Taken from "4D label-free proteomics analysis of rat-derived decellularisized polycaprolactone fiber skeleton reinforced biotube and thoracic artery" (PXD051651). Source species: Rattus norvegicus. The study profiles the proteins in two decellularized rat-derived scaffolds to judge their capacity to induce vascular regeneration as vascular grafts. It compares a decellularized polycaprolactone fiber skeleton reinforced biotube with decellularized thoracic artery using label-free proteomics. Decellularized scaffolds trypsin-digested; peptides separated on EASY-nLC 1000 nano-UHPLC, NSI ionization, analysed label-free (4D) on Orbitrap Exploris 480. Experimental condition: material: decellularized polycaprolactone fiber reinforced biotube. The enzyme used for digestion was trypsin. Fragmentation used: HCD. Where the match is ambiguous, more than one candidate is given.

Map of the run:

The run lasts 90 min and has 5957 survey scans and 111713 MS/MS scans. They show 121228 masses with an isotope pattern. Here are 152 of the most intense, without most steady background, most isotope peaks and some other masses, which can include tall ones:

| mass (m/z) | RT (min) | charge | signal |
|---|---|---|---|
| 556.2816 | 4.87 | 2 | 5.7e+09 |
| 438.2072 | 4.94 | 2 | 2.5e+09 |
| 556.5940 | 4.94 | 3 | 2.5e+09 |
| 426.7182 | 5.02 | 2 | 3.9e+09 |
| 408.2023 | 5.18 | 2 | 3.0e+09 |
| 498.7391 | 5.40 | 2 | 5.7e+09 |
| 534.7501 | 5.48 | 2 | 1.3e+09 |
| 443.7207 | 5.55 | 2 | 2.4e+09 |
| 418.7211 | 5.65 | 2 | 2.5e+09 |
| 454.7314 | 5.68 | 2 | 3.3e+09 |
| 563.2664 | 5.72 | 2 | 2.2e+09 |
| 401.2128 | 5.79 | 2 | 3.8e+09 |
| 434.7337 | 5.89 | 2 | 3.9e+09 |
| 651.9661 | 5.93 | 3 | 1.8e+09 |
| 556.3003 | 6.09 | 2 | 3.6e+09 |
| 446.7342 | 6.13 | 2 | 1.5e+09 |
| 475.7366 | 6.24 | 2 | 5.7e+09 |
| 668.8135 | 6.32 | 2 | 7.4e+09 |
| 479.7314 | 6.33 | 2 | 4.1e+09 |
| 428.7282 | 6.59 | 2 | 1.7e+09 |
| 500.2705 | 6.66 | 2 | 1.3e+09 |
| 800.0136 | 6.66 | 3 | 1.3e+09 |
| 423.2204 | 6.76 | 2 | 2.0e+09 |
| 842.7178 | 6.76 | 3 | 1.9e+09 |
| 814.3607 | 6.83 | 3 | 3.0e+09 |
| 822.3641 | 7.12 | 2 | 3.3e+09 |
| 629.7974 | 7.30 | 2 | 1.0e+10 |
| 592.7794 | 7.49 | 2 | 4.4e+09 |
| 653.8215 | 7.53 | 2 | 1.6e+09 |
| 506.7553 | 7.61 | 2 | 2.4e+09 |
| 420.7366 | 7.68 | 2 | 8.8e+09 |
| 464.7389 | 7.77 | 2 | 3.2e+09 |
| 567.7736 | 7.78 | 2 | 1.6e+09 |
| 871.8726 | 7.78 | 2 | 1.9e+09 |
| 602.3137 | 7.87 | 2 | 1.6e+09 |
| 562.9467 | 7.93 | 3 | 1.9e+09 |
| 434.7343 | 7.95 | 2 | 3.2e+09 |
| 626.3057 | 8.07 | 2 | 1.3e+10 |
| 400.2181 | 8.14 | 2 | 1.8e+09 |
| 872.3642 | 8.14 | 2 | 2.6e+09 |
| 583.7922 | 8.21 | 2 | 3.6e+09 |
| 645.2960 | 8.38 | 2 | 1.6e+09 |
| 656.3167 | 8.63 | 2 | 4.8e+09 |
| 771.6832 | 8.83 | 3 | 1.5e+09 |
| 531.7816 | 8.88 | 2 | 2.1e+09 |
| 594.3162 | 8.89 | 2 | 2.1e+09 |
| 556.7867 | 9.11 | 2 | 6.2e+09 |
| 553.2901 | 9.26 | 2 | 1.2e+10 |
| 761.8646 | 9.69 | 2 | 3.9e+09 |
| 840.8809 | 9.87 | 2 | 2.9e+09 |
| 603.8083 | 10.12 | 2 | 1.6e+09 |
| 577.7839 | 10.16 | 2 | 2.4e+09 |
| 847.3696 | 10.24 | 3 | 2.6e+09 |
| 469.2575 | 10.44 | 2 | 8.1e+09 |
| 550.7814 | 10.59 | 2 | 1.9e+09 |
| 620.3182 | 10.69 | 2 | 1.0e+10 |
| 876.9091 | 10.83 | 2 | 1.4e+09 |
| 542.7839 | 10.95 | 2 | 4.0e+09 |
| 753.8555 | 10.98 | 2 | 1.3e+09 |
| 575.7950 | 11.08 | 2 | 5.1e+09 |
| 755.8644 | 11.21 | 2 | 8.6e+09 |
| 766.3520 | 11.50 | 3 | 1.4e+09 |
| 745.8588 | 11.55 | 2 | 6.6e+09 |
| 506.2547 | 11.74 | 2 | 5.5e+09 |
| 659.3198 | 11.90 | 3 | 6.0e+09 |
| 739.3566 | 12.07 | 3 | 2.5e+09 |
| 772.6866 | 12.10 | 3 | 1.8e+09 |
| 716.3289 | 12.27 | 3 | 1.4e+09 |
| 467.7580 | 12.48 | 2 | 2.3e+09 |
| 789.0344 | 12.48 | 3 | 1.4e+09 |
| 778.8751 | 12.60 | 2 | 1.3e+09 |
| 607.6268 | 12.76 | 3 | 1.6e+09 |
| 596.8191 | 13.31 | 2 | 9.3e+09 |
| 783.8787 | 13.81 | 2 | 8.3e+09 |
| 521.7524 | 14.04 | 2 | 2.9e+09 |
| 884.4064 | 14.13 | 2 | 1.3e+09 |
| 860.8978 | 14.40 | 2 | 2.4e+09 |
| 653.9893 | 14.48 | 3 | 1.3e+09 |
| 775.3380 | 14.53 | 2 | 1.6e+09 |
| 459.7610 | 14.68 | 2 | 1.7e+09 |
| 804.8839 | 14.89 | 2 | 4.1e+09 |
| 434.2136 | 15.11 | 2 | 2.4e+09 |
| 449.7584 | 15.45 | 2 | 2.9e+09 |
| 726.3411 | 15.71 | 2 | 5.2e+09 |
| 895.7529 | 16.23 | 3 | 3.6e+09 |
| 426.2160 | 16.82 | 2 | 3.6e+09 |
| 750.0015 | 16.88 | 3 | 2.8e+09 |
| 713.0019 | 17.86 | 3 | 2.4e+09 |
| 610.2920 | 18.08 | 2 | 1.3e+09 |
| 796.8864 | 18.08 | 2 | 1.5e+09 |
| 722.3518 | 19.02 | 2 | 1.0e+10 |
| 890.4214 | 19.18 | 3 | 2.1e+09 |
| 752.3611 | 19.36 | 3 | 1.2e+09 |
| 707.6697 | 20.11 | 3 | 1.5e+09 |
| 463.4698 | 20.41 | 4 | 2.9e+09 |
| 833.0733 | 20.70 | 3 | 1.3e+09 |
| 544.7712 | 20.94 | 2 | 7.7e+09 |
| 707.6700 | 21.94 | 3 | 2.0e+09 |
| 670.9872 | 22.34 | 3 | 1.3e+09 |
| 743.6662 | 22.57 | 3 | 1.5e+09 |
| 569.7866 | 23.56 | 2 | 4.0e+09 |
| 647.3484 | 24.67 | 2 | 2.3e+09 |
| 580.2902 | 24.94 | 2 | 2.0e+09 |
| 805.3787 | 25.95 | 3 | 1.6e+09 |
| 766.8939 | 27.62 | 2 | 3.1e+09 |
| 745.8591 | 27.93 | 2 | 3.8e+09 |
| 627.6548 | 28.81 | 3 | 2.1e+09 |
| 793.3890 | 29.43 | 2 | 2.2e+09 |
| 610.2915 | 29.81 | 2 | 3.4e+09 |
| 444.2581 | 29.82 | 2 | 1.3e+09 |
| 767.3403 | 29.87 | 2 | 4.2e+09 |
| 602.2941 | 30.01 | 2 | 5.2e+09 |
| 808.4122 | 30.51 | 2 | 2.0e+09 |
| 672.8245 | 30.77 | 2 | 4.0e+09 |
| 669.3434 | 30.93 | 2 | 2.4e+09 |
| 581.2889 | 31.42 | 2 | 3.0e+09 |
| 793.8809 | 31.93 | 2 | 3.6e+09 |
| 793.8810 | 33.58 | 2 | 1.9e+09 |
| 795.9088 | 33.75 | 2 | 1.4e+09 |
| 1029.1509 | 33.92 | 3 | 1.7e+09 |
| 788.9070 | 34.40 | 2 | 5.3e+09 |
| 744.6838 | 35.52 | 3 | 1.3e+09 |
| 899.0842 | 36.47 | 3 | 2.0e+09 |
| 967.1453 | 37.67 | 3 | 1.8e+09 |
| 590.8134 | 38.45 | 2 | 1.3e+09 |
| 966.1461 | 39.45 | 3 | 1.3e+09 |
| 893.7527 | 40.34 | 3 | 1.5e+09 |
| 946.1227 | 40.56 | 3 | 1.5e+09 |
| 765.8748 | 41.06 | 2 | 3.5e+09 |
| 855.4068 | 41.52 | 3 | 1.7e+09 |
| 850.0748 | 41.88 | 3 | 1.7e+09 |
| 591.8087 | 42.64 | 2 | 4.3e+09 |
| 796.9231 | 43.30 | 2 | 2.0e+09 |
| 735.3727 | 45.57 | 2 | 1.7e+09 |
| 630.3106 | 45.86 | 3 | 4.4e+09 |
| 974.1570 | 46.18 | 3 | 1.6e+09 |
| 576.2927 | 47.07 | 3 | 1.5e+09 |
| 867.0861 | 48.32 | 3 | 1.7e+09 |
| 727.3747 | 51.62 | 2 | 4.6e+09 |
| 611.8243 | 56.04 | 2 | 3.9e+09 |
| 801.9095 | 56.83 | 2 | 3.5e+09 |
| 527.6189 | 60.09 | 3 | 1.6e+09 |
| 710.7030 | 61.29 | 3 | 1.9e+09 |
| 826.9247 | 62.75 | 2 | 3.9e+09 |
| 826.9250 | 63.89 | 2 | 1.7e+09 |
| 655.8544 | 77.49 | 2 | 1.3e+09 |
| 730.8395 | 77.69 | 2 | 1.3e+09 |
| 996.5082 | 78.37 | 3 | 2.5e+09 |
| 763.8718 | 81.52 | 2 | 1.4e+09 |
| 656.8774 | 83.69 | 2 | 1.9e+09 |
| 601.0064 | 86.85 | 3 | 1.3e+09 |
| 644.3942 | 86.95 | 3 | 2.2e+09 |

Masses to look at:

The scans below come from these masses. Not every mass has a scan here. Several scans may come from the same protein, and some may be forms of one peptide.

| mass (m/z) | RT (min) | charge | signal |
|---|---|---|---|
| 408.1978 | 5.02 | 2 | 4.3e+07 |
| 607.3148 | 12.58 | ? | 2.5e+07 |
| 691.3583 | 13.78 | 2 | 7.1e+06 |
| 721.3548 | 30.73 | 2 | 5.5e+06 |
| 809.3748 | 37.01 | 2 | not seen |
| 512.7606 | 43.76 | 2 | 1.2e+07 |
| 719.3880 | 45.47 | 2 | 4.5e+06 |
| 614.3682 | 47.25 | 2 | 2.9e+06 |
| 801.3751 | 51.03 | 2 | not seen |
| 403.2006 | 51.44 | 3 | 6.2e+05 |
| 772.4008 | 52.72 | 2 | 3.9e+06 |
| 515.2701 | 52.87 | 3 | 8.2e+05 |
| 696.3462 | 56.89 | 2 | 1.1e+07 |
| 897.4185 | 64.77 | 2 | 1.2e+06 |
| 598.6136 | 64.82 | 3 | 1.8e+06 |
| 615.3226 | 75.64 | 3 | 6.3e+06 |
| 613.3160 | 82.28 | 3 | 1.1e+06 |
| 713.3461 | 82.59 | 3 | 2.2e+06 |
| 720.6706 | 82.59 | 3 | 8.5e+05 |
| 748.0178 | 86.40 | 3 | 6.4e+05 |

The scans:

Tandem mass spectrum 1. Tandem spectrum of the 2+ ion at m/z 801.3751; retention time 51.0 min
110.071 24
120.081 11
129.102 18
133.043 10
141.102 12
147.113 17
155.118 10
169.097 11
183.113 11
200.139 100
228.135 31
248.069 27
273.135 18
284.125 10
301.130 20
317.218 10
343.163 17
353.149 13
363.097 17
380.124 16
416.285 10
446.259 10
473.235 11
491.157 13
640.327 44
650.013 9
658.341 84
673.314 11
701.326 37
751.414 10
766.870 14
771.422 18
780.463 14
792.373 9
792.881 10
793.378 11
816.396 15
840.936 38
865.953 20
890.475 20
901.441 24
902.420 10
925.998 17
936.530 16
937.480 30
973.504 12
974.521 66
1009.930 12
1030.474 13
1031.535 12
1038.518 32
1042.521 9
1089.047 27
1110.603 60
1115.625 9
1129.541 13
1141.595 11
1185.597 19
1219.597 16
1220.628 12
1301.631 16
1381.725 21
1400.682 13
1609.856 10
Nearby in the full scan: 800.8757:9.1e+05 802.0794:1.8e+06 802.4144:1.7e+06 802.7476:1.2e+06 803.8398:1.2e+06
Best hit: HYC(+57.02)VILDPMGPDGK
How sure: 0.99
Other contenders: none found
Fragment annotation:
| m/z | ion |
|---|---|
| 110.071 | H immonium |
| 129.102 | y1-H2O |
| 133.043 | C(cam) immonium |
| 147.113 | y1 |
| 273.135 | a2 |
| 301.130 | b2 |
| 473.235 | y5 |
| 673.314 | b5 |
| 701.326 | y7 |
| 792.373 | prec-H2O++ |
| 792.881 | prec-H2O++ M+1 |
| 793.378 | prec-H2O++ M+2 |
| 901.441 | b7 |
| 1042.521 | y10 |
| 1141.595 | y11 |
| 1301.631 | y12 |

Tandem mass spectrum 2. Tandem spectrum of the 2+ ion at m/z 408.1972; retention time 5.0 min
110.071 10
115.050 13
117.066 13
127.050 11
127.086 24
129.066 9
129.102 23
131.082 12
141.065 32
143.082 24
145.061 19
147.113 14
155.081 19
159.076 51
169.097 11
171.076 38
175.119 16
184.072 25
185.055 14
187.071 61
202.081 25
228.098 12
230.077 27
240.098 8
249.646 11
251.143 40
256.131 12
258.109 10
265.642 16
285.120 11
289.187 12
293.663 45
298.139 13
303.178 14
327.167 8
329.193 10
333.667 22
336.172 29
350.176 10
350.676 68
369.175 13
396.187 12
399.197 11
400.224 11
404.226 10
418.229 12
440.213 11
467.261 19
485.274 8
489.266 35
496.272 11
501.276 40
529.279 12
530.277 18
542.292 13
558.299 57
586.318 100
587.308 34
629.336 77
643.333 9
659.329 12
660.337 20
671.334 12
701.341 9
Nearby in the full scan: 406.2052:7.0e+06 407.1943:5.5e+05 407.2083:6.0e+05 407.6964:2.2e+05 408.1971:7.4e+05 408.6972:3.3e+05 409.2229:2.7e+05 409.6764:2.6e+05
Best hit: NDPAEAAK
How sure: 0.99
Other contenders: none found
Fragment annotation:
| m/z | ion |
|---|---|
| 129.102 | y1-H2O |
| 147.113 | y1 |
| 202.081 | a2 |
| 230.077 | b2 |
| 289.187 | y3 |
| 293.663 | y6++ |
| 298.139 | int(PAE) |
| 369.175 | int(PAEA) |
| 399.197 | prec-H2O++ |
| 418.229 | y4 |
| 440.213 | int(PAEAA) |
| 489.266 | y5 |
| 586.318 | y6 |
| 701.341 | y7 |

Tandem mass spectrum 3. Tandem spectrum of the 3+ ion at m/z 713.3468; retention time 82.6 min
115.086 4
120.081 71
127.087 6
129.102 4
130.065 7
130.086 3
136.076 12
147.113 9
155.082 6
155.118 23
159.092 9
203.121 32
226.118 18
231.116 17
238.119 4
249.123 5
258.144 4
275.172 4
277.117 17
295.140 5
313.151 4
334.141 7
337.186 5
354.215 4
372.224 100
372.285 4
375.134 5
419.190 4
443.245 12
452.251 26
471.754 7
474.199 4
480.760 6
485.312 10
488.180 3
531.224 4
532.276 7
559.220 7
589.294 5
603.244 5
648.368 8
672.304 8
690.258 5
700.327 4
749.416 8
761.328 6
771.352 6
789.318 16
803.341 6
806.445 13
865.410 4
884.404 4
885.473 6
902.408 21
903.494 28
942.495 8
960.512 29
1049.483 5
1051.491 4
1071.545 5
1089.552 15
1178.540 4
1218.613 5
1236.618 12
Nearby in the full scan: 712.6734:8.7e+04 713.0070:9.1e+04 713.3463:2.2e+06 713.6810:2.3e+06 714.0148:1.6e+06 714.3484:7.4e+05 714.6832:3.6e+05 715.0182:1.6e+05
Best hit: VMAGDEWLFEGPGTYIPQK
How sure: 0.99
Other contenders: none found
Fragment annotation:
| m/z | ion |
|---|---|
| 120.081 | F immonium |
| 127.087 | int(GP-CO) |
| 129.102 | y1-H2O |
| 130.086 | y1-NH3 |
| 136.076 | Y immonium |
| 147.113 | y1 |
| 155.082 | int(GP) |
| 159.092 | W immonium |
| 203.121 | a2 |
| 226.118 | int(PQ) |
| 231.116 | b2 |
| 249.123 | int(FE-CO) |
| 258.144 | y2-NH3 |
| 275.172 | y2 |
| 277.117 | int(FE) |
| 313.151 | int(GPGT) |
| 334.141 | int(FEG) |
| 354.215 | y3-H2O |
| 372.224 | y3 |
| 375.134 | int(MAGD) |
| 419.190 | int(PGTY) |
| 443.245 | y8-H2O++ |
| 452.251 | y8++ |
| 471.754 | y9-H2O++ |
| 474.199 | b5 |
| 480.760 | y9++ |
| 485.312 | y4 |
| 488.180 | int(GDEW) |
| 532.276 | int(PGTYI) |
| 603.244 | b6 |
| 648.368 | y5 |
| 749.416 | y6 |
| 761.328 | a7 |
| 789.318 | b7 |
| 806.445 | y7 |
| 884.404 | b8-H2O |
| 885.473 | y8-H2O |
| 902.408 | b8 |
| 903.494 | y8 |
| 942.495 | y9-H2O |
| 960.512 | y9 |
| 1049.483 | b9 |
| 1071.545 | y10-H2O |
| 1089.552 | y10 |
| 1218.613 | y11-H2O |
| 1236.618 | y11 |

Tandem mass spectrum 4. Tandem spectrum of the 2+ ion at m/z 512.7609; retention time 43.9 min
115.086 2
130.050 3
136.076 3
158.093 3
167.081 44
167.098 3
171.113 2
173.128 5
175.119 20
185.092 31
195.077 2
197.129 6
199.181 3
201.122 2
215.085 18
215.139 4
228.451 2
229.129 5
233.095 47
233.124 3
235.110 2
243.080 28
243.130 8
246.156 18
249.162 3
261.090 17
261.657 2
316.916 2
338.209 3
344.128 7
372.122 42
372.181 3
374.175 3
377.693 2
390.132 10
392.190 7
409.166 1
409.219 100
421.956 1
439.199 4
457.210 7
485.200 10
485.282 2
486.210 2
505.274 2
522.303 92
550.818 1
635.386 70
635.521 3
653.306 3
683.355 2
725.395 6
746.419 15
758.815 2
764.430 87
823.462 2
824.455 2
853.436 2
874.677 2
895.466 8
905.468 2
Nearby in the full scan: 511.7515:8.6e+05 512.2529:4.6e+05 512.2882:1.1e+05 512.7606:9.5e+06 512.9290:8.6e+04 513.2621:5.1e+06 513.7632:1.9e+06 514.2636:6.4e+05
Best hit: EMELIYAR
How sure: 0.99
Other contenders: none found
Fragment annotation:
| m/z | ion |
|---|---|
| 136.076 | Y immonium |
| 158.093 | y1-NH3 |
| 175.119 | y1 |
| 229.129 | y2-NH3 |
| 233.095 | a2 |
| 243.080 | b2-H2O |
| 246.156 | y2 |
| 261.090 | b2 |
| 261.657 | y4++ |
| 372.122 | b3-H2O |
| 374.175 | int(MEL) |
| 390.132 | b3 |
| 392.190 | y3-NH3 |
| 409.219 | y3 |
| 505.274 | y4-NH3 |
| 522.303 | y4 |
| 635.386 | y5 |
| 746.419 | y6-H2O |
| 764.430 | y6 |
| 895.466 | y7 |

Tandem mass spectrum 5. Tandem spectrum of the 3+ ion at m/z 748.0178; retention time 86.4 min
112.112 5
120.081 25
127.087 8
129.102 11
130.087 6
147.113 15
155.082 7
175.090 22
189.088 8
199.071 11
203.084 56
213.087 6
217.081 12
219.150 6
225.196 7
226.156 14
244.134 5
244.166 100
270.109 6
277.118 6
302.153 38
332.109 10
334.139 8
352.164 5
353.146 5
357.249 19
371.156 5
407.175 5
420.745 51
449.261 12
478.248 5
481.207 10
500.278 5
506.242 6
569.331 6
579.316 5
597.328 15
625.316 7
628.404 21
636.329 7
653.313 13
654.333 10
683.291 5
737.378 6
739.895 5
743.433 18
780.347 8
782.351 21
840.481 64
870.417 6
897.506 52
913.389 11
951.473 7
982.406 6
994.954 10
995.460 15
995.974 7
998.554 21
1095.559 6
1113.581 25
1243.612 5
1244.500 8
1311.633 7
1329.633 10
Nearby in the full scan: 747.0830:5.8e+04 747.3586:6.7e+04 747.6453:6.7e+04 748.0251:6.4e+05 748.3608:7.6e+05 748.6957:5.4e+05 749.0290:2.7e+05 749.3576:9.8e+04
Best hit: MAVFGFEMSEDTGPDGTLLPK
How sure: 0.99
Other contenders: none found
Fragment annotation:
| m/z | ion |
|---|---|
| 120.081 | F immonium |
| 127.087 | int(GP-CO) |
| 129.102 | y1-H2O |
| 130.087 | y1-NH3 |
| 147.113 | y1 |
| 155.082 | int(GP) |
| 175.090 | a2 |
| 189.088 | int(SE-CO) |
| 199.071 | int(SE-H2O) |
| 203.084 | b2 |
| 213.087 | int(PD) |
| 217.081 | int(SE) |
| 226.156 | y2-H2O |
| 244.166 | y2 |
| 270.109 | int(GPD) |
| 277.118 | int(FE) |
| 302.153 | b3 |
| 332.109 | int(SED) |
| 334.139 | int(GFE) |
| 352.164 | int(FGF) |
| 357.249 | y3 |
| 371.156 | int(DTGP) |
| 420.745 | y8++ |
| 449.261 | y9++ |
| 478.248 | a5 |
| 481.207 | int(FGFE) |
| 506.242 | b5 |
| 597.328 | int(PDGTLL) |
| 625.316 | a6 |
| 628.404 | y6 |
| 653.313 | b6 |
| 743.433 | y7 |
| 782.351 | b7 |
| 840.481 | y8 |
| 897.506 | y9 |
| 913.389 | b8 |
| 982.406 | b9-H2O |
| 998.554 | y10 |
| 1095.559 | y11-H2O |
| 1113.581 | y11 |
| 1244.500 | b11 |
| 1311.633 | y13-H2O |

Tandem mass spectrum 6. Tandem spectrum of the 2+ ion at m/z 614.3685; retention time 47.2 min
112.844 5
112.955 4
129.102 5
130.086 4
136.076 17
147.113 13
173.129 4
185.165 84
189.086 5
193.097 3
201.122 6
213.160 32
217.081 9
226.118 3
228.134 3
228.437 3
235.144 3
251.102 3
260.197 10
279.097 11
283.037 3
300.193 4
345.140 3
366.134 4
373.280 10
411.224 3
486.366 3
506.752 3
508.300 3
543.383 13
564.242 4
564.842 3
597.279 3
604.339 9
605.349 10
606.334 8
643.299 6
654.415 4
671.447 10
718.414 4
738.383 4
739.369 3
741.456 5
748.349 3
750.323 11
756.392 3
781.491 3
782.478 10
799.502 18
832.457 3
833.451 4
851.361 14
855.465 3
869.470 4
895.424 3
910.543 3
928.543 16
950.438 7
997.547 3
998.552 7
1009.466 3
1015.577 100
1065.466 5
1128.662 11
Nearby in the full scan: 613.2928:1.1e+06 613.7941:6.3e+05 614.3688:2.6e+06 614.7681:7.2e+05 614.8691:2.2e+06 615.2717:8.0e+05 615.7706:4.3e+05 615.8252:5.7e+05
Best hit: VLSEQQGLLLK
How sure: 0.99
Other contenders: none found
Fragment annotation:
| m/z | ion |
|---|---|
| 129.102 | y1-H2O |
| 130.086 | y1-NH3 |
| 147.113 | y1 |
| 173.129 | int(LS-CO) |
| 185.165 | a2 |
| 189.086 | int(SE-CO) |
| 201.122 | int(LS) |
| 213.160 | b2 |
| 217.081 | int(SE) |
| 260.197 | y2 |
| 300.193 | b3 |
| 345.140 | int(SEQ) |
| 373.280 | y3 |
| 411.224 | b4-H2O |
| 486.366 | y4 |
| 508.300 | y9++ |
| 543.383 | y5 |
| 564.842 | y10++ |
| 654.415 | y6-NH3 |
| 671.447 | y6 |
| 782.478 | y7-NH3 |
| 799.502 | y7 |
| 855.465 | b8 |
| 910.543 | y8-H2O |
| 928.543 | y8 |
| 998.552 | y9-NH3 |
| 1015.577 | y9 |
| 1128.662 | y10 |

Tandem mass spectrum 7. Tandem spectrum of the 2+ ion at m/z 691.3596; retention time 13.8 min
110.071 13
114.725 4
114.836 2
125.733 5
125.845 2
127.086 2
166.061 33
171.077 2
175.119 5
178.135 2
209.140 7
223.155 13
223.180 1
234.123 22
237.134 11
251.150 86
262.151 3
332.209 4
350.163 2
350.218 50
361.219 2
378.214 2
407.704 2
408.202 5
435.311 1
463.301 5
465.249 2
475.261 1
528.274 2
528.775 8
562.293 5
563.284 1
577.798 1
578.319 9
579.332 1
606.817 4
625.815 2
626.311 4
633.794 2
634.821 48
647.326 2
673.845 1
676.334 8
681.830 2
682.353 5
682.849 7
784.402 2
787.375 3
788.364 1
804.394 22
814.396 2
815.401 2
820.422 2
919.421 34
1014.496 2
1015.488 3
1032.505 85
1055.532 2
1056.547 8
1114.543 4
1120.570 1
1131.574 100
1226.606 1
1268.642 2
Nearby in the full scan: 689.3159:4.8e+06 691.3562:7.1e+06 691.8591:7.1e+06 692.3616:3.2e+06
Best hit: IHVLDQNSNVSR
How sure: 0.99
Other contenders: none found
Fragment annotation:
| m/z | ion |
|---|---|
| 110.071 | H immonium |
| 175.119 | y1 |
| 209.140 | int(HV-CO) |
| 223.155 | a2 |
| 237.134 | int(HV) |
| 251.150 | b2 |
| 262.151 | y2 |
| 332.209 | b3-H2O |
| 350.218 | b3 |
| 361.219 | y3 |
| 463.301 | b4 |
| 475.261 | y4 |
| 562.293 | y5 |
| 625.815 | y11-H2O++ |
| 626.311 | y11-NH3++ |
| 634.821 | y11++ |
| 676.334 | y6 |
| 682.353 | prec-H2O++ |
| 682.849 | prec-NH3++ |
| 787.375 | y7-NH3 |
| 804.394 | y7 |
| 820.422 | b7 |
| 919.421 | y8 |
| 1014.496 | y9-H2O |
| 1015.488 | y9-NH3 |
| 1032.505 | y9 |
| 1114.543 | y10-NH3 |
| 1120.570 | b10 |
| 1131.574 | y10 |
| 1268.642 | y11 |

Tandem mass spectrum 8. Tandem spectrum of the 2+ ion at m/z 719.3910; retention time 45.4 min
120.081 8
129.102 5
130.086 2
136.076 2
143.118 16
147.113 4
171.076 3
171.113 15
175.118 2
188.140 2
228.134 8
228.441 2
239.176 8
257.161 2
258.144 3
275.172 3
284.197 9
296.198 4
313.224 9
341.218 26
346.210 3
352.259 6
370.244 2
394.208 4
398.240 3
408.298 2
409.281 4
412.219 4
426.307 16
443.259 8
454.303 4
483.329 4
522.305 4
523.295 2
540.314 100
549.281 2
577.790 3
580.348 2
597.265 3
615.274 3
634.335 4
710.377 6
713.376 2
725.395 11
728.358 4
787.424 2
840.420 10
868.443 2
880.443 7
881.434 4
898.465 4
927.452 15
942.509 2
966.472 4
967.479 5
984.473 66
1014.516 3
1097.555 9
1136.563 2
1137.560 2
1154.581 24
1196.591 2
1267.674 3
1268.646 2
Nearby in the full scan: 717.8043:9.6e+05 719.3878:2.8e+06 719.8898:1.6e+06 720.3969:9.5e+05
Best hit: GLLGLGSDGQPPAQK
How sure: 0.99
Other contenders: none found
Fragment annotation:
| m/z | ion |
|---|---|
| 129.102 | y1-H2O |
| 130.086 | y1-NH3 |
| 143.118 | a2 |
| 147.113 | y1 |
| 171.113 | b2 |
| 228.134 | int(GLG) |
| 257.161 | y2-H2O |
| 258.144 | y2-NH3 |
| 275.172 | y2 |
| 284.197 | b3 |
| 313.224 | a4 |
| 341.218 | b4 |
| 346.210 | y3 |
| 394.208 | int(QPPA) |
| 426.307 | a5 |
| 443.259 | y4 |
| 454.303 | b5 |
| 540.314 | y5 |
| 549.281 | y11++ |
| 577.790 | y12++ |
| 580.348 | b7-H2O |
| 634.335 | y13++ |
| 710.377 | prec-H2O++ |
| 713.376 | b8 |
| 725.395 | y7 |
| 840.420 | y8 |
| 880.443 | b10-H2O |
| 881.434 | b10-NH3 |
| 898.465 | b10 |
| 927.452 | y9 |
| 966.472 | y10-H2O |
| 967.479 | y10-H2O M+1 |
| 984.473 | y10 |
| 1097.555 | y11 |
| 1136.563 | y12-H2O |
| 1137.560 | y12-NH3 |
| 1154.581 | y12 |
| 1267.674 | y13 |

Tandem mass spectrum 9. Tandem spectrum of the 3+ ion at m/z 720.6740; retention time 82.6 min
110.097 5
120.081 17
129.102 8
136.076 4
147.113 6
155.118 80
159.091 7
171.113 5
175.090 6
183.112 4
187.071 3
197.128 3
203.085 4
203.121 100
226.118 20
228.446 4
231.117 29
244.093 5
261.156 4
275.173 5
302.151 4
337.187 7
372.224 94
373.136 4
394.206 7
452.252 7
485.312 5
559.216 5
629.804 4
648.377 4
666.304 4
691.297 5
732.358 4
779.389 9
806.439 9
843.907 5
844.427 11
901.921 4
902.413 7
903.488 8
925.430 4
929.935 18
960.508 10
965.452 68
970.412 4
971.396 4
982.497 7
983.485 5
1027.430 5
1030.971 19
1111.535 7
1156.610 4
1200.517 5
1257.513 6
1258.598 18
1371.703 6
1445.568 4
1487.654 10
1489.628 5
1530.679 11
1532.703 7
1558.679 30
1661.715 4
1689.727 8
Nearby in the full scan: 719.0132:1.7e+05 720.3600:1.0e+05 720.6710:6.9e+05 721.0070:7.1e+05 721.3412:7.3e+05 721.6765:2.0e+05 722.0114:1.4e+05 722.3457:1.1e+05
Relative to scan 3, the neutral mass is about 21.98 Da heavier. Recurring here: that scan's y2, y3, y4, y5, y7, y8, y8++ and y9. Moved by the same mass: scan 3's y10 to 1111.535, y11 to 1258.598.
Best hit: VMAGDEWLFEGPGTYIPQK, carrying a sodium ion in place of a proton (+21.982 Da) at an undetermined site
How sure: 0.90
Other contenders: none found
Fragment annotation:
| m/z | ion |
|---|---|
| 120.081 | F immonium |
| 129.102 | y1-H2O |
| 136.076 | Y immonium |
| 147.113 | y1 |
| 159.091 | W immonium |
| 175.090 | int(MA-CO) |
| 203.085 | int(MA) |
| 203.121 | a2 |
| 226.118 | int(PQ) |
| 231.117 | b2 |
| 244.093 | int(AGD) |
| 275.173 | y2 |
| 302.151 | b3 |
| 372.224 | y3 |
| 373.136 | int(AGDE) |
| 452.252 | y8++ |
| 485.312 | y4 |
| 629.804 | y11++ |
| 648.377 | y5 |
| 779.389 | y13++ |
| 806.439 | y7 |
| 843.907 | y14++ |
| 902.413 | b8 |
| 903.488 | y8 |
| 929.935 | y16++ |
| 960.508 | y9 |
| 965.452 | y17++ |
| 1030.971 | y18++ |
| 1111.535 | y10 |
| 1200.517 | b10 |
| 1257.513 | b11 |
| 1258.598 | y11 |
| 1371.703 | y12 |

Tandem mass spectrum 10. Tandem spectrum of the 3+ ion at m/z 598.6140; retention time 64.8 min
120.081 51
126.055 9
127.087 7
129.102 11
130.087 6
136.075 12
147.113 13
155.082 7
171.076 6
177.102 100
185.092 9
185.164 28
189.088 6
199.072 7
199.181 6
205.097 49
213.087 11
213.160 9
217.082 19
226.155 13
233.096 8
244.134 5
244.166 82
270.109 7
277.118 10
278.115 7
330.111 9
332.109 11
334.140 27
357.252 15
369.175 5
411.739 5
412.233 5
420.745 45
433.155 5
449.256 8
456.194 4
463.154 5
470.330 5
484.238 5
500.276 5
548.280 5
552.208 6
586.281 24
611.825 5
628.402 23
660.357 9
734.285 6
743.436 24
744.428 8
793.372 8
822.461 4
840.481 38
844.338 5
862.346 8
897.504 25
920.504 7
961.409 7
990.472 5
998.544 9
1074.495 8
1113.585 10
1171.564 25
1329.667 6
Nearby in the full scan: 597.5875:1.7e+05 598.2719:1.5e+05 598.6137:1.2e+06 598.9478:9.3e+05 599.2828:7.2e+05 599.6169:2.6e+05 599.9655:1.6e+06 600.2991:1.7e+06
Against scan 5, this peptide measures about 448.21 Da lighter. Recurring here: that scan's y6, y7, y8, y8++, y9, y9++, y10 and y11. Shifted by that mass: scan 5's b6 to 205.097 (b2 here), b7 to 334.140 (b3 here).
Best hit: GFEMSEDTGPDGTLLPK
How sure: 0.99
Other contenders: none found
Fragment annotation:
| m/z | ion |
|---|---|
| 120.081 | F immonium |
| 127.087 | int(GP-CO) |
| 129.102 | y1-H2O |
| 130.087 | y1-NH3 |
| 147.113 | y1 |
| 155.082 | int(GP) |
| 177.102 | a2 |
| 185.092 | int(PD-CO) |
| 189.088 | int(SE-CO) |
| 199.072 | int(SE-H2O) |
| 205.097 | b2 |
| 213.087 | int(PD) |
| 217.082 | int(SE) |
| 226.155 | y2-H2O |
| 244.166 | y2 |
| 270.109 | int(GPD) |
| 277.118 | int(FE) |
| 332.109 | int(SED) |
| 334.140 | b3 |
| 357.252 | y3 |
| 411.739 | y8-H2O++ |
| 412.233 | y8-NH3++ |
| 420.745 | y8++ |
| 433.155 | int(SEDT) |
| 449.256 | y9++ |
| 470.330 | y4 |
| 484.238 | int(PDGTL) |
| 548.280 | y11-H2O++ |
| 552.208 | b5 |
| 628.402 | y6 |
| 743.436 | y7 |
| 822.461 | y8-H2O |
| 840.481 | y8 |
| 897.504 | y9 |
| 998.544 | y10 |
| 1113.585 | y11 |
| 1329.667 | y13 |

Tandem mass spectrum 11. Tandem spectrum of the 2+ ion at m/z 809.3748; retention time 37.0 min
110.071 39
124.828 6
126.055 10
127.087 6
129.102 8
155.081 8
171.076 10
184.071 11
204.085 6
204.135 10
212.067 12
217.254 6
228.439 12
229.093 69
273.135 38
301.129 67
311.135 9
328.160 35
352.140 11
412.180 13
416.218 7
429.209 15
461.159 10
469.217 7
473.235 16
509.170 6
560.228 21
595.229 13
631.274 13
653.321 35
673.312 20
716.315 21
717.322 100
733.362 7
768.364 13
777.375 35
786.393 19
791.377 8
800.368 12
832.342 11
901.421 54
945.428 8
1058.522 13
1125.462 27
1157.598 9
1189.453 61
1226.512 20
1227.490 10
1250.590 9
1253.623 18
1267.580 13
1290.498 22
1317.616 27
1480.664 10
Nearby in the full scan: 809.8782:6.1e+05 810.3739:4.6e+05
Relative to scan 1, this peptide measures about 16.00 Da heavier. Shared peaks include scan 1's b2, b5, b7 and y5. Shifted by that mass: scan 1's y7 to 717.322, y10 to 1058.522, y11 to 1157.598, y12 to 1317.616.
Best hit: HYC(+57.02)VILDPM(+15.99)GPDGK
How sure: 0.99
Other contenders: none found
Fragment annotation:
| m/z | ion |
|---|---|
| 110.071 | H immonium |
| 127.087 | int(GP-CO) |
| 129.102 | y1-H2O |
| 155.081 | int(GP) |
| 204.135 | y2 |
| 273.135 | a2 |
| 301.129 | b2 |
| 416.218 | y4 |
| 461.159 | b3 |
| 473.235 | y5 |
| 560.228 | b4 |
| 653.321 | y7-CH4SO |
| 673.312 | b5 |
| 717.322 | y7 |
| 777.375 | prec-CH4SO++ |
| 786.393 | b6 |
| 800.368 | prec-H2O++ |
| 832.342 | y8 |
| 901.421 | b7 |
| 945.428 | y9 |
| 1058.522 | y10 |
| 1157.598 | y11 |
| 1253.623 | y12-CH4SO |
| 1317.616 | y12 |
| 1480.664 | y13 |

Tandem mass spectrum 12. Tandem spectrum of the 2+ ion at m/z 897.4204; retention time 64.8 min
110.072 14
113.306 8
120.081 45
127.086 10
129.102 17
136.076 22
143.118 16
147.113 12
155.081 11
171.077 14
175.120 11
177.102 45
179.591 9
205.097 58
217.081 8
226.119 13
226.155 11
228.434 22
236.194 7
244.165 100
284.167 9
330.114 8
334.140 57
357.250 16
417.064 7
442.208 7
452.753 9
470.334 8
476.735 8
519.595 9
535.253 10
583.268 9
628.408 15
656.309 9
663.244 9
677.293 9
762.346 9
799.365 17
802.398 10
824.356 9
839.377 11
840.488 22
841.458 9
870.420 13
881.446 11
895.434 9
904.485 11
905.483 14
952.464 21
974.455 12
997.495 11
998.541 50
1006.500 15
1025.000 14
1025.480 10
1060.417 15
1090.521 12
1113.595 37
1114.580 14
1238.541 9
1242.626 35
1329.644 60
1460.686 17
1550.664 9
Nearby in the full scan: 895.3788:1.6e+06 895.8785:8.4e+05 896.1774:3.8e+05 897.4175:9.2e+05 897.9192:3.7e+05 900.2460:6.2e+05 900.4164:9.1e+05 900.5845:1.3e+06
The same neutral mass as scan 10, at another charge and at about the same time. Recurring here: that scan's y2, y3, y4, y6, y8, y10, y11 and y13.
Best hit: GFEMSEDTGPDGTLLPK
How sure: 0.99
Other contenders: none found
Fragment annotation:
| m/z | ion |
|---|---|
| 120.081 | F immonium |
| 127.086 | int(GP-CO) |
| 129.102 | y1-H2O |
| 147.113 | y1 |
| 155.081 | int(GP) |
| 177.102 | a2 |
| 205.097 | b2 |
| 217.081 | int(SE) |
| 226.155 | y2-H2O |
| 244.165 | y2 |
| 334.140 | b3 |
| 357.250 | y3 |
| 470.334 | y4 |
| 628.408 | y6 |
| 663.244 | b6-H2O |
| 840.488 | y8 |
| 998.541 | y10 |
| 1113.595 | y11 |
| 1242.626 | y12 |
| 1329.644 | y13 |
| 1460.686 | y14 |
| 1550.664 | b15 |

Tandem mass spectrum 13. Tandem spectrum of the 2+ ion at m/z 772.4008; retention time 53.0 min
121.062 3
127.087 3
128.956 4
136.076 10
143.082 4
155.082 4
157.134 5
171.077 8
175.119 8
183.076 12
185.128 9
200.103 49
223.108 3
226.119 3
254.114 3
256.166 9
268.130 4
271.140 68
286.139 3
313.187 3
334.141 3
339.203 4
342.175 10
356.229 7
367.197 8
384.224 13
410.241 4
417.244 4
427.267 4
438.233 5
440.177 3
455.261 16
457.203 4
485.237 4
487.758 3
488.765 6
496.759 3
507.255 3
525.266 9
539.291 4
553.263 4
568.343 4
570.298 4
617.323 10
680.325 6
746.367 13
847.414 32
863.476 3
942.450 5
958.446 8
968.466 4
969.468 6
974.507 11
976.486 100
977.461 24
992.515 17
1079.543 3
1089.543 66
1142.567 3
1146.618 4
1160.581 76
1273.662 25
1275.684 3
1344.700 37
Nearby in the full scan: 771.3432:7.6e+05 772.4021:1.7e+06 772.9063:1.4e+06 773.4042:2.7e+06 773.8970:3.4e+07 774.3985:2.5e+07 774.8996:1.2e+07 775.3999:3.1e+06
Best hit: AQALAIETEAELER
How sure: 0.99
Other contenders: none found
Fragment annotation:
| m/z | ion |
|---|---|
| 157.134 | int(AL-CO) |
| 175.119 | y1 |
| 183.076 | b2-NH3 |
| 185.128 | int(AL) |
| 200.103 | b2 |
| 254.114 | b3-NH3 |
| 256.166 | int(ALA) |
| 271.140 | b3 |
| 313.187 | int(QAL) |
| 356.229 | a4 |
| 367.197 | b4-NH3 |
| 384.224 | b4 |
| 417.244 | y3 |
| 427.267 | a5 |
| 438.233 | b5-NH3 |
| 455.261 | b5 |
| 568.343 | b6 |
| 617.323 | y5 |
| 746.367 | y6 |
| 847.414 | y7 |
| 958.446 | y8-H2O |
| 1089.543 | y9 |
| 1142.567 | y10-H2O |
| 1160.581 | y10 |
| 1273.662 | y11 |
| 1344.700 | y12 |

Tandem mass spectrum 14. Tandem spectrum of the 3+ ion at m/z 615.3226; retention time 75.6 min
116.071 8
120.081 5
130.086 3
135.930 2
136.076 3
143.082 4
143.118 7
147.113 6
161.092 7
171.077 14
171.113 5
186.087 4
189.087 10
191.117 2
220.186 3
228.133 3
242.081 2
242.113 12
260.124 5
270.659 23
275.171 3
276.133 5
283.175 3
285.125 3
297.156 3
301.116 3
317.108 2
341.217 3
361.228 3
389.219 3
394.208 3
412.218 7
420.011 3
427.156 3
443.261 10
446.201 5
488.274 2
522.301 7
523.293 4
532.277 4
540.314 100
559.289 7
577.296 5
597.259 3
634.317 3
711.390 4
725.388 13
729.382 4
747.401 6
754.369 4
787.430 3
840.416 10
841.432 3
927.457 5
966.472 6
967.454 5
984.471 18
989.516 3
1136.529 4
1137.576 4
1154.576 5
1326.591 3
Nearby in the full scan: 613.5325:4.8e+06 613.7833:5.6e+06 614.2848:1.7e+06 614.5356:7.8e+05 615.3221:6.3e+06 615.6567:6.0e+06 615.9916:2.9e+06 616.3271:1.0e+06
Compared with scan 8, the neutral mass is about 406.18 Da heavier. The peaks in common include that scan's y2, y4, y5, y7, y8, y9, y10 and y12. Moved by the same mass: scan 8's b2 to 577.296 (b6 here), b4 to 747.401 (b8 here).
Best hit: STAFGLLGLGSDGQPPAQK
How sure: 0.99
Other contenders: none found
Fragment annotation:
| m/z | ion |
|---|---|
| 120.081 | F immonium |
| 130.086 | y1-NH3 |
| 143.118 | int(GL-CO) |
| 147.113 | y1 |
| 161.092 | a2 |
| 171.077 | b2-H2O |
| 171.113 | int(GL) |
| 186.087 | int(GQ) |
| 189.087 | b2 |
| 228.133 | int(GLG) |
| 242.113 | b3-H2O |
| 260.124 | b3 |
| 270.659 | y5++ |
| 275.171 | y2 |
| 276.133 | int(AFG) |
| 297.156 | int(PAQ) |
| 301.116 | int(DGQ) |
| 317.108 | int(GSDG) |
| 341.217 | int(GLLG) |
| 389.219 | int(AFGL) |
| 394.208 | int(QPPA) |
| 443.261 | y4 |
| 446.201 | b5-H2O |
| 523.293 | y5-NH3 |
| 540.314 | y5 |
| 559.289 | b6-H2O |
| 577.296 | b6 |
| 725.388 | y7 |
| 729.382 | b8-H2O |
| 747.401 | b8 |
| 840.416 | y8 |
| 927.457 | y9 |
| 966.472 | y10-H2O |
| 967.454 | y10-NH3 |
| 984.471 | y10 |
| 1154.576 | y12 |

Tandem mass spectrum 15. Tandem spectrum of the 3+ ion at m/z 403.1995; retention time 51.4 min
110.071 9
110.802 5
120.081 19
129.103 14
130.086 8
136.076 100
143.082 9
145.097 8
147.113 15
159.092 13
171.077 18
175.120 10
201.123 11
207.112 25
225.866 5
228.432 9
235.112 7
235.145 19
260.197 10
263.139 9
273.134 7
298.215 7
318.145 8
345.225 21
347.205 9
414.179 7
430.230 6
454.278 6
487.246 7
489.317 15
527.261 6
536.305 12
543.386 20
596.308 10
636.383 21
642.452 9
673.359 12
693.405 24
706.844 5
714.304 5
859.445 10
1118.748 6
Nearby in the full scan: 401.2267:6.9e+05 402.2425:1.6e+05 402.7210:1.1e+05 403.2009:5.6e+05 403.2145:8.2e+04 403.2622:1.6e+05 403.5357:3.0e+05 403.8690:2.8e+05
Best hit: AYNWHFELK
How sure: 0.99
Other contenders: none found
Fragment annotation:
| m/z | ion |
|---|---|
| 110.071 | H immonium |
| 120.081 | F immonium |
| 129.103 | y1-H2O |
| 130.086 | y1-NH3 |
| 136.076 | Y immonium |
| 147.113 | y1 |
| 159.092 | W immonium |
| 207.112 | a2 |
| 235.112 | b2 |
| 260.197 | y2 |
| 414.179 | int(HFE) |
| 430.230 | y6++ |
| 487.246 | y7++ |
| 527.261 | int(HFEL) |
| 536.305 | y4 |
| 673.359 | y5 |
| 859.445 | y6 |

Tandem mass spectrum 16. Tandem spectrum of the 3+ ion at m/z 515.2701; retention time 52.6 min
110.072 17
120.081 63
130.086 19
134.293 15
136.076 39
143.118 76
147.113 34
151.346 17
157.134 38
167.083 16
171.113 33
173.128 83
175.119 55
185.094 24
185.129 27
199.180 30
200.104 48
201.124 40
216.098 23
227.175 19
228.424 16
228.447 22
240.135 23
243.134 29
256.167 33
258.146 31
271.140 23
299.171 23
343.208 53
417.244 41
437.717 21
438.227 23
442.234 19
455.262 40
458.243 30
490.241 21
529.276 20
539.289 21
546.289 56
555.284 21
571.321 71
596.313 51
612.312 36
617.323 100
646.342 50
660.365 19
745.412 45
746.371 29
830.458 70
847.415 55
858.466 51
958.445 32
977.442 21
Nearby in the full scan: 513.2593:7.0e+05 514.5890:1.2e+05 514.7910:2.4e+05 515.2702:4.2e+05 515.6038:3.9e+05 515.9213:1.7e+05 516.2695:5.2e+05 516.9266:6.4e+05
Same neutral mass as scan 13, in a different charge state and at about the same time. The peaks in common include scan 13's b2, b3, b5, y1, y3, y5, y6 and y7.
Best hit: AQALAIETEAELER
How sure: 0.99
Other contenders: none found
Fragment annotation:
| m/z | ion |
|---|---|
| 175.119 | y1 |
| 200.104 | b2 |
| 256.167 | int(ALA) |
| 271.140 | b3 |
| 417.244 | y3 |
| 455.262 | b5 |
| 546.289 | y4 |
| 617.323 | y5 |
| 746.371 | y6 |
| 847.415 | y7 |
| 958.445 | y8-H2O |

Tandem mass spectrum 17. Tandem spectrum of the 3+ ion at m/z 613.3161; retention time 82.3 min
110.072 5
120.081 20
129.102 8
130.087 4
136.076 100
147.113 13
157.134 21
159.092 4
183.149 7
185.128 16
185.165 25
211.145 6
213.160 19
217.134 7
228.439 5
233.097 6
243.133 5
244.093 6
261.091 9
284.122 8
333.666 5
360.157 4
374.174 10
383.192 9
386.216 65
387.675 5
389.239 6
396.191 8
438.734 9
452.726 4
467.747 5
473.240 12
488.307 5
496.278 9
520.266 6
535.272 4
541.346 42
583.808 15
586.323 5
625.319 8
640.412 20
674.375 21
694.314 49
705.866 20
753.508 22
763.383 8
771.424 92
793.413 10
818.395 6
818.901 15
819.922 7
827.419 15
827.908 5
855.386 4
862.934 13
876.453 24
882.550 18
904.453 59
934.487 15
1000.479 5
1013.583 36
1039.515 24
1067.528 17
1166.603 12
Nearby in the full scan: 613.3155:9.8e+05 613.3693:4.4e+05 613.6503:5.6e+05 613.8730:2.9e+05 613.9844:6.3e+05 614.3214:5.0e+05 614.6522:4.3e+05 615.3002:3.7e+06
Best hit: unassigned

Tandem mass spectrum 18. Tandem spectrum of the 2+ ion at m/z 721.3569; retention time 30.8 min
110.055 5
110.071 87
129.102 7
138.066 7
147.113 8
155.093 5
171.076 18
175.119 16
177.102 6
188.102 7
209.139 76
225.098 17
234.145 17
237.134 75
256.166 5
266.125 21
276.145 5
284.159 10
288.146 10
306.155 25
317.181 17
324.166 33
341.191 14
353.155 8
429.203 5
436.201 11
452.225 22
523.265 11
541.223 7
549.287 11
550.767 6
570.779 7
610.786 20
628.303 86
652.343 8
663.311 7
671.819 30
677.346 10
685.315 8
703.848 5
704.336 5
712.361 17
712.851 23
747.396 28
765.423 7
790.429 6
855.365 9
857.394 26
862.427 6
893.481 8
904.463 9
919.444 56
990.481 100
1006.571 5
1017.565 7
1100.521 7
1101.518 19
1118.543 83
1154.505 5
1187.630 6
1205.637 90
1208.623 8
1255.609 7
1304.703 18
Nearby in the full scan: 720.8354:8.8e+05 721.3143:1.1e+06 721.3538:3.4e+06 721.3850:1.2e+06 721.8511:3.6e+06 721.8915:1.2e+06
Best hit: VSHQAGDC(+57.02)WLIR
How sure: 0.99
Other contenders: none found
Fragment annotation:
| m/z | ion |
|---|---|
| 110.071 | H immonium |
| 175.119 | y1 |
| 225.098 | int(SH) |
| 266.125 | int(HQ) |
| 306.155 | b3-H2O |
| 324.166 | b3 |
| 353.155 | int(SHQ) |
| 452.225 | b4 |
| 523.265 | b5 |
| 550.767 | y9-H2O++ |
| 628.303 | y10++ |
| 663.311 | y11-NH3++ |
| 671.819 | y11++ |
| 747.396 | y5 |
| 862.427 | y6 |
| 919.444 | y7 |
| 990.481 | y8 |
| 1100.521 | y9-H2O |
| 1101.518 | y9-NH3 |
| 1118.543 | y9 |
| 1154.505 | b10 |
| 1255.609 | y10 |
Looks chimeric with: HVSTLNIQLSDSK (2+), giving y1 147.113, y2 234.145, b2 237.134, y4 436.201, y5 549.287, b6 652.343, y6 677.346, b7 765.423, y7 790.429, b8 893.481, b9 1006.571, y11 1205.637, b11 1208.623, y12 1304.703

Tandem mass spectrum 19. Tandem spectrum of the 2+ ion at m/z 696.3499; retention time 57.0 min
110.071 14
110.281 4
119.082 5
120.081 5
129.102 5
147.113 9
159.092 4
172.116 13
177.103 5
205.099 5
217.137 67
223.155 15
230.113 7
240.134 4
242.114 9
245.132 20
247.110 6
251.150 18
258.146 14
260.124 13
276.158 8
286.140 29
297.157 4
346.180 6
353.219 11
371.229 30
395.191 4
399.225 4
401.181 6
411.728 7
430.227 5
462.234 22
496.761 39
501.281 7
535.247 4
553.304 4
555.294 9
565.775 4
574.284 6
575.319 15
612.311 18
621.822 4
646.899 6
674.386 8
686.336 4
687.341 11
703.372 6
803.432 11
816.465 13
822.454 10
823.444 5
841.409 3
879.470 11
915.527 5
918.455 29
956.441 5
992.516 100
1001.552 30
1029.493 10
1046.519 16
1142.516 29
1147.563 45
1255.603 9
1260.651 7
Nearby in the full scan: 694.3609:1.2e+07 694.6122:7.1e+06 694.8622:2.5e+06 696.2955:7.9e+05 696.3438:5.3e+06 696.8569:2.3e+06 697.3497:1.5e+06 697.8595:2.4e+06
Best hit: MLTQDEVLWEK
How sure: 0.99
Other contenders: none found
Fragment annotation:
| m/z | ion |
|---|---|
| 129.102 | y1-H2O |
| 147.113 | y1 |
| 159.092 | W immonium |
| 217.137 | a2 |
| 245.132 | b2 |
| 258.146 | y2-H2O |
| 276.158 | y2 |
| 346.180 | b3 |
| 462.234 | y3 |
| 565.775 | y9-NH3++ |
| 574.284 | y9++ |
| 575.319 | y4 |
| 621.822 | y10-H2O++ |
| 674.386 | y5 |
| 687.341 | prec-H2O++ |
| 803.432 | y6 |
| 918.455 | y7 |
| 1029.493 | y8-NH3 |
| 1046.519 | y8 |
| 1147.563 | y9 |
| 1260.651 | y10 |

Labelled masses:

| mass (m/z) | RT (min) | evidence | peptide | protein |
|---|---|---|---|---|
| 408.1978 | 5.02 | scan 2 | NDPAEAAK | Mvp |
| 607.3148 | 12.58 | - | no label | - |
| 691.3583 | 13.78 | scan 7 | IHVLDQNSNVSR | Mvp |
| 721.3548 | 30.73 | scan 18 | VSHQAGDC(+57.02)WLIR | Mvp |
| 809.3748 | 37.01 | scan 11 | HYC(+57.02)VILDPM(+15.99)GPDGK | Mvp |
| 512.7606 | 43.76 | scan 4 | EMELIYAR | Mvp |
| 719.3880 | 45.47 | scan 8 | GLLGLGSDGQPPAQK | Mvp |
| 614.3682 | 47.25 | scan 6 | VLSEQQGLLLK | Mvp |
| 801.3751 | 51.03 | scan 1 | HYC(+57.02)VILDPMGPDGK | Mvp |
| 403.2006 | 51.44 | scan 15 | AYNWHFELK | Mvp |
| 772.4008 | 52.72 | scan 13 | AQALAIETEAELER | Mvp |
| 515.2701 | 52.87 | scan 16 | AQALAIETEAELER | Mvp |
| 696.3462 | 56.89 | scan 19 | MLTQDEVLWEK | Mvp |
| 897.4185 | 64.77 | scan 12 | GFEMSEDTGPDGTLLPK | Mvp |
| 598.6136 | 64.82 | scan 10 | GFEMSEDTGPDGTLLPK | Mvp |
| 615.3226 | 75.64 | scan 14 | STAFGLLGLGSDGQPPAQK | Mvp |
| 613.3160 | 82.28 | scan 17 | no label | - |
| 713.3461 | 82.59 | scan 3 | VMAGDEWLFEGPGTYIPQK | Mvp |
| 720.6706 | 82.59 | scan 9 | VMAGDEWLFEGPGTYIPQK + a sodium ion in place of a proton (+21.982 Da) (site open) | Mvp |
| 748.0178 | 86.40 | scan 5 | MAVFGFEMSEDTGPDGTLLPK | Mvp |

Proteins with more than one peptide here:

- Scans 1, 2, 3, 4, 5, 6, 7, 8, 9, 10, 11, 12, 13, 14, 15, 16, 18 and 19: 14 peptides of Major vault protein (Mvp, Q62667). These scans cover residues 16-27, 137-155, 280-293, 325-335, 349-360, 407-417, 542-550, 553-560, 601-621, 748-761, 767-774 and 843-861 of its 861 residues.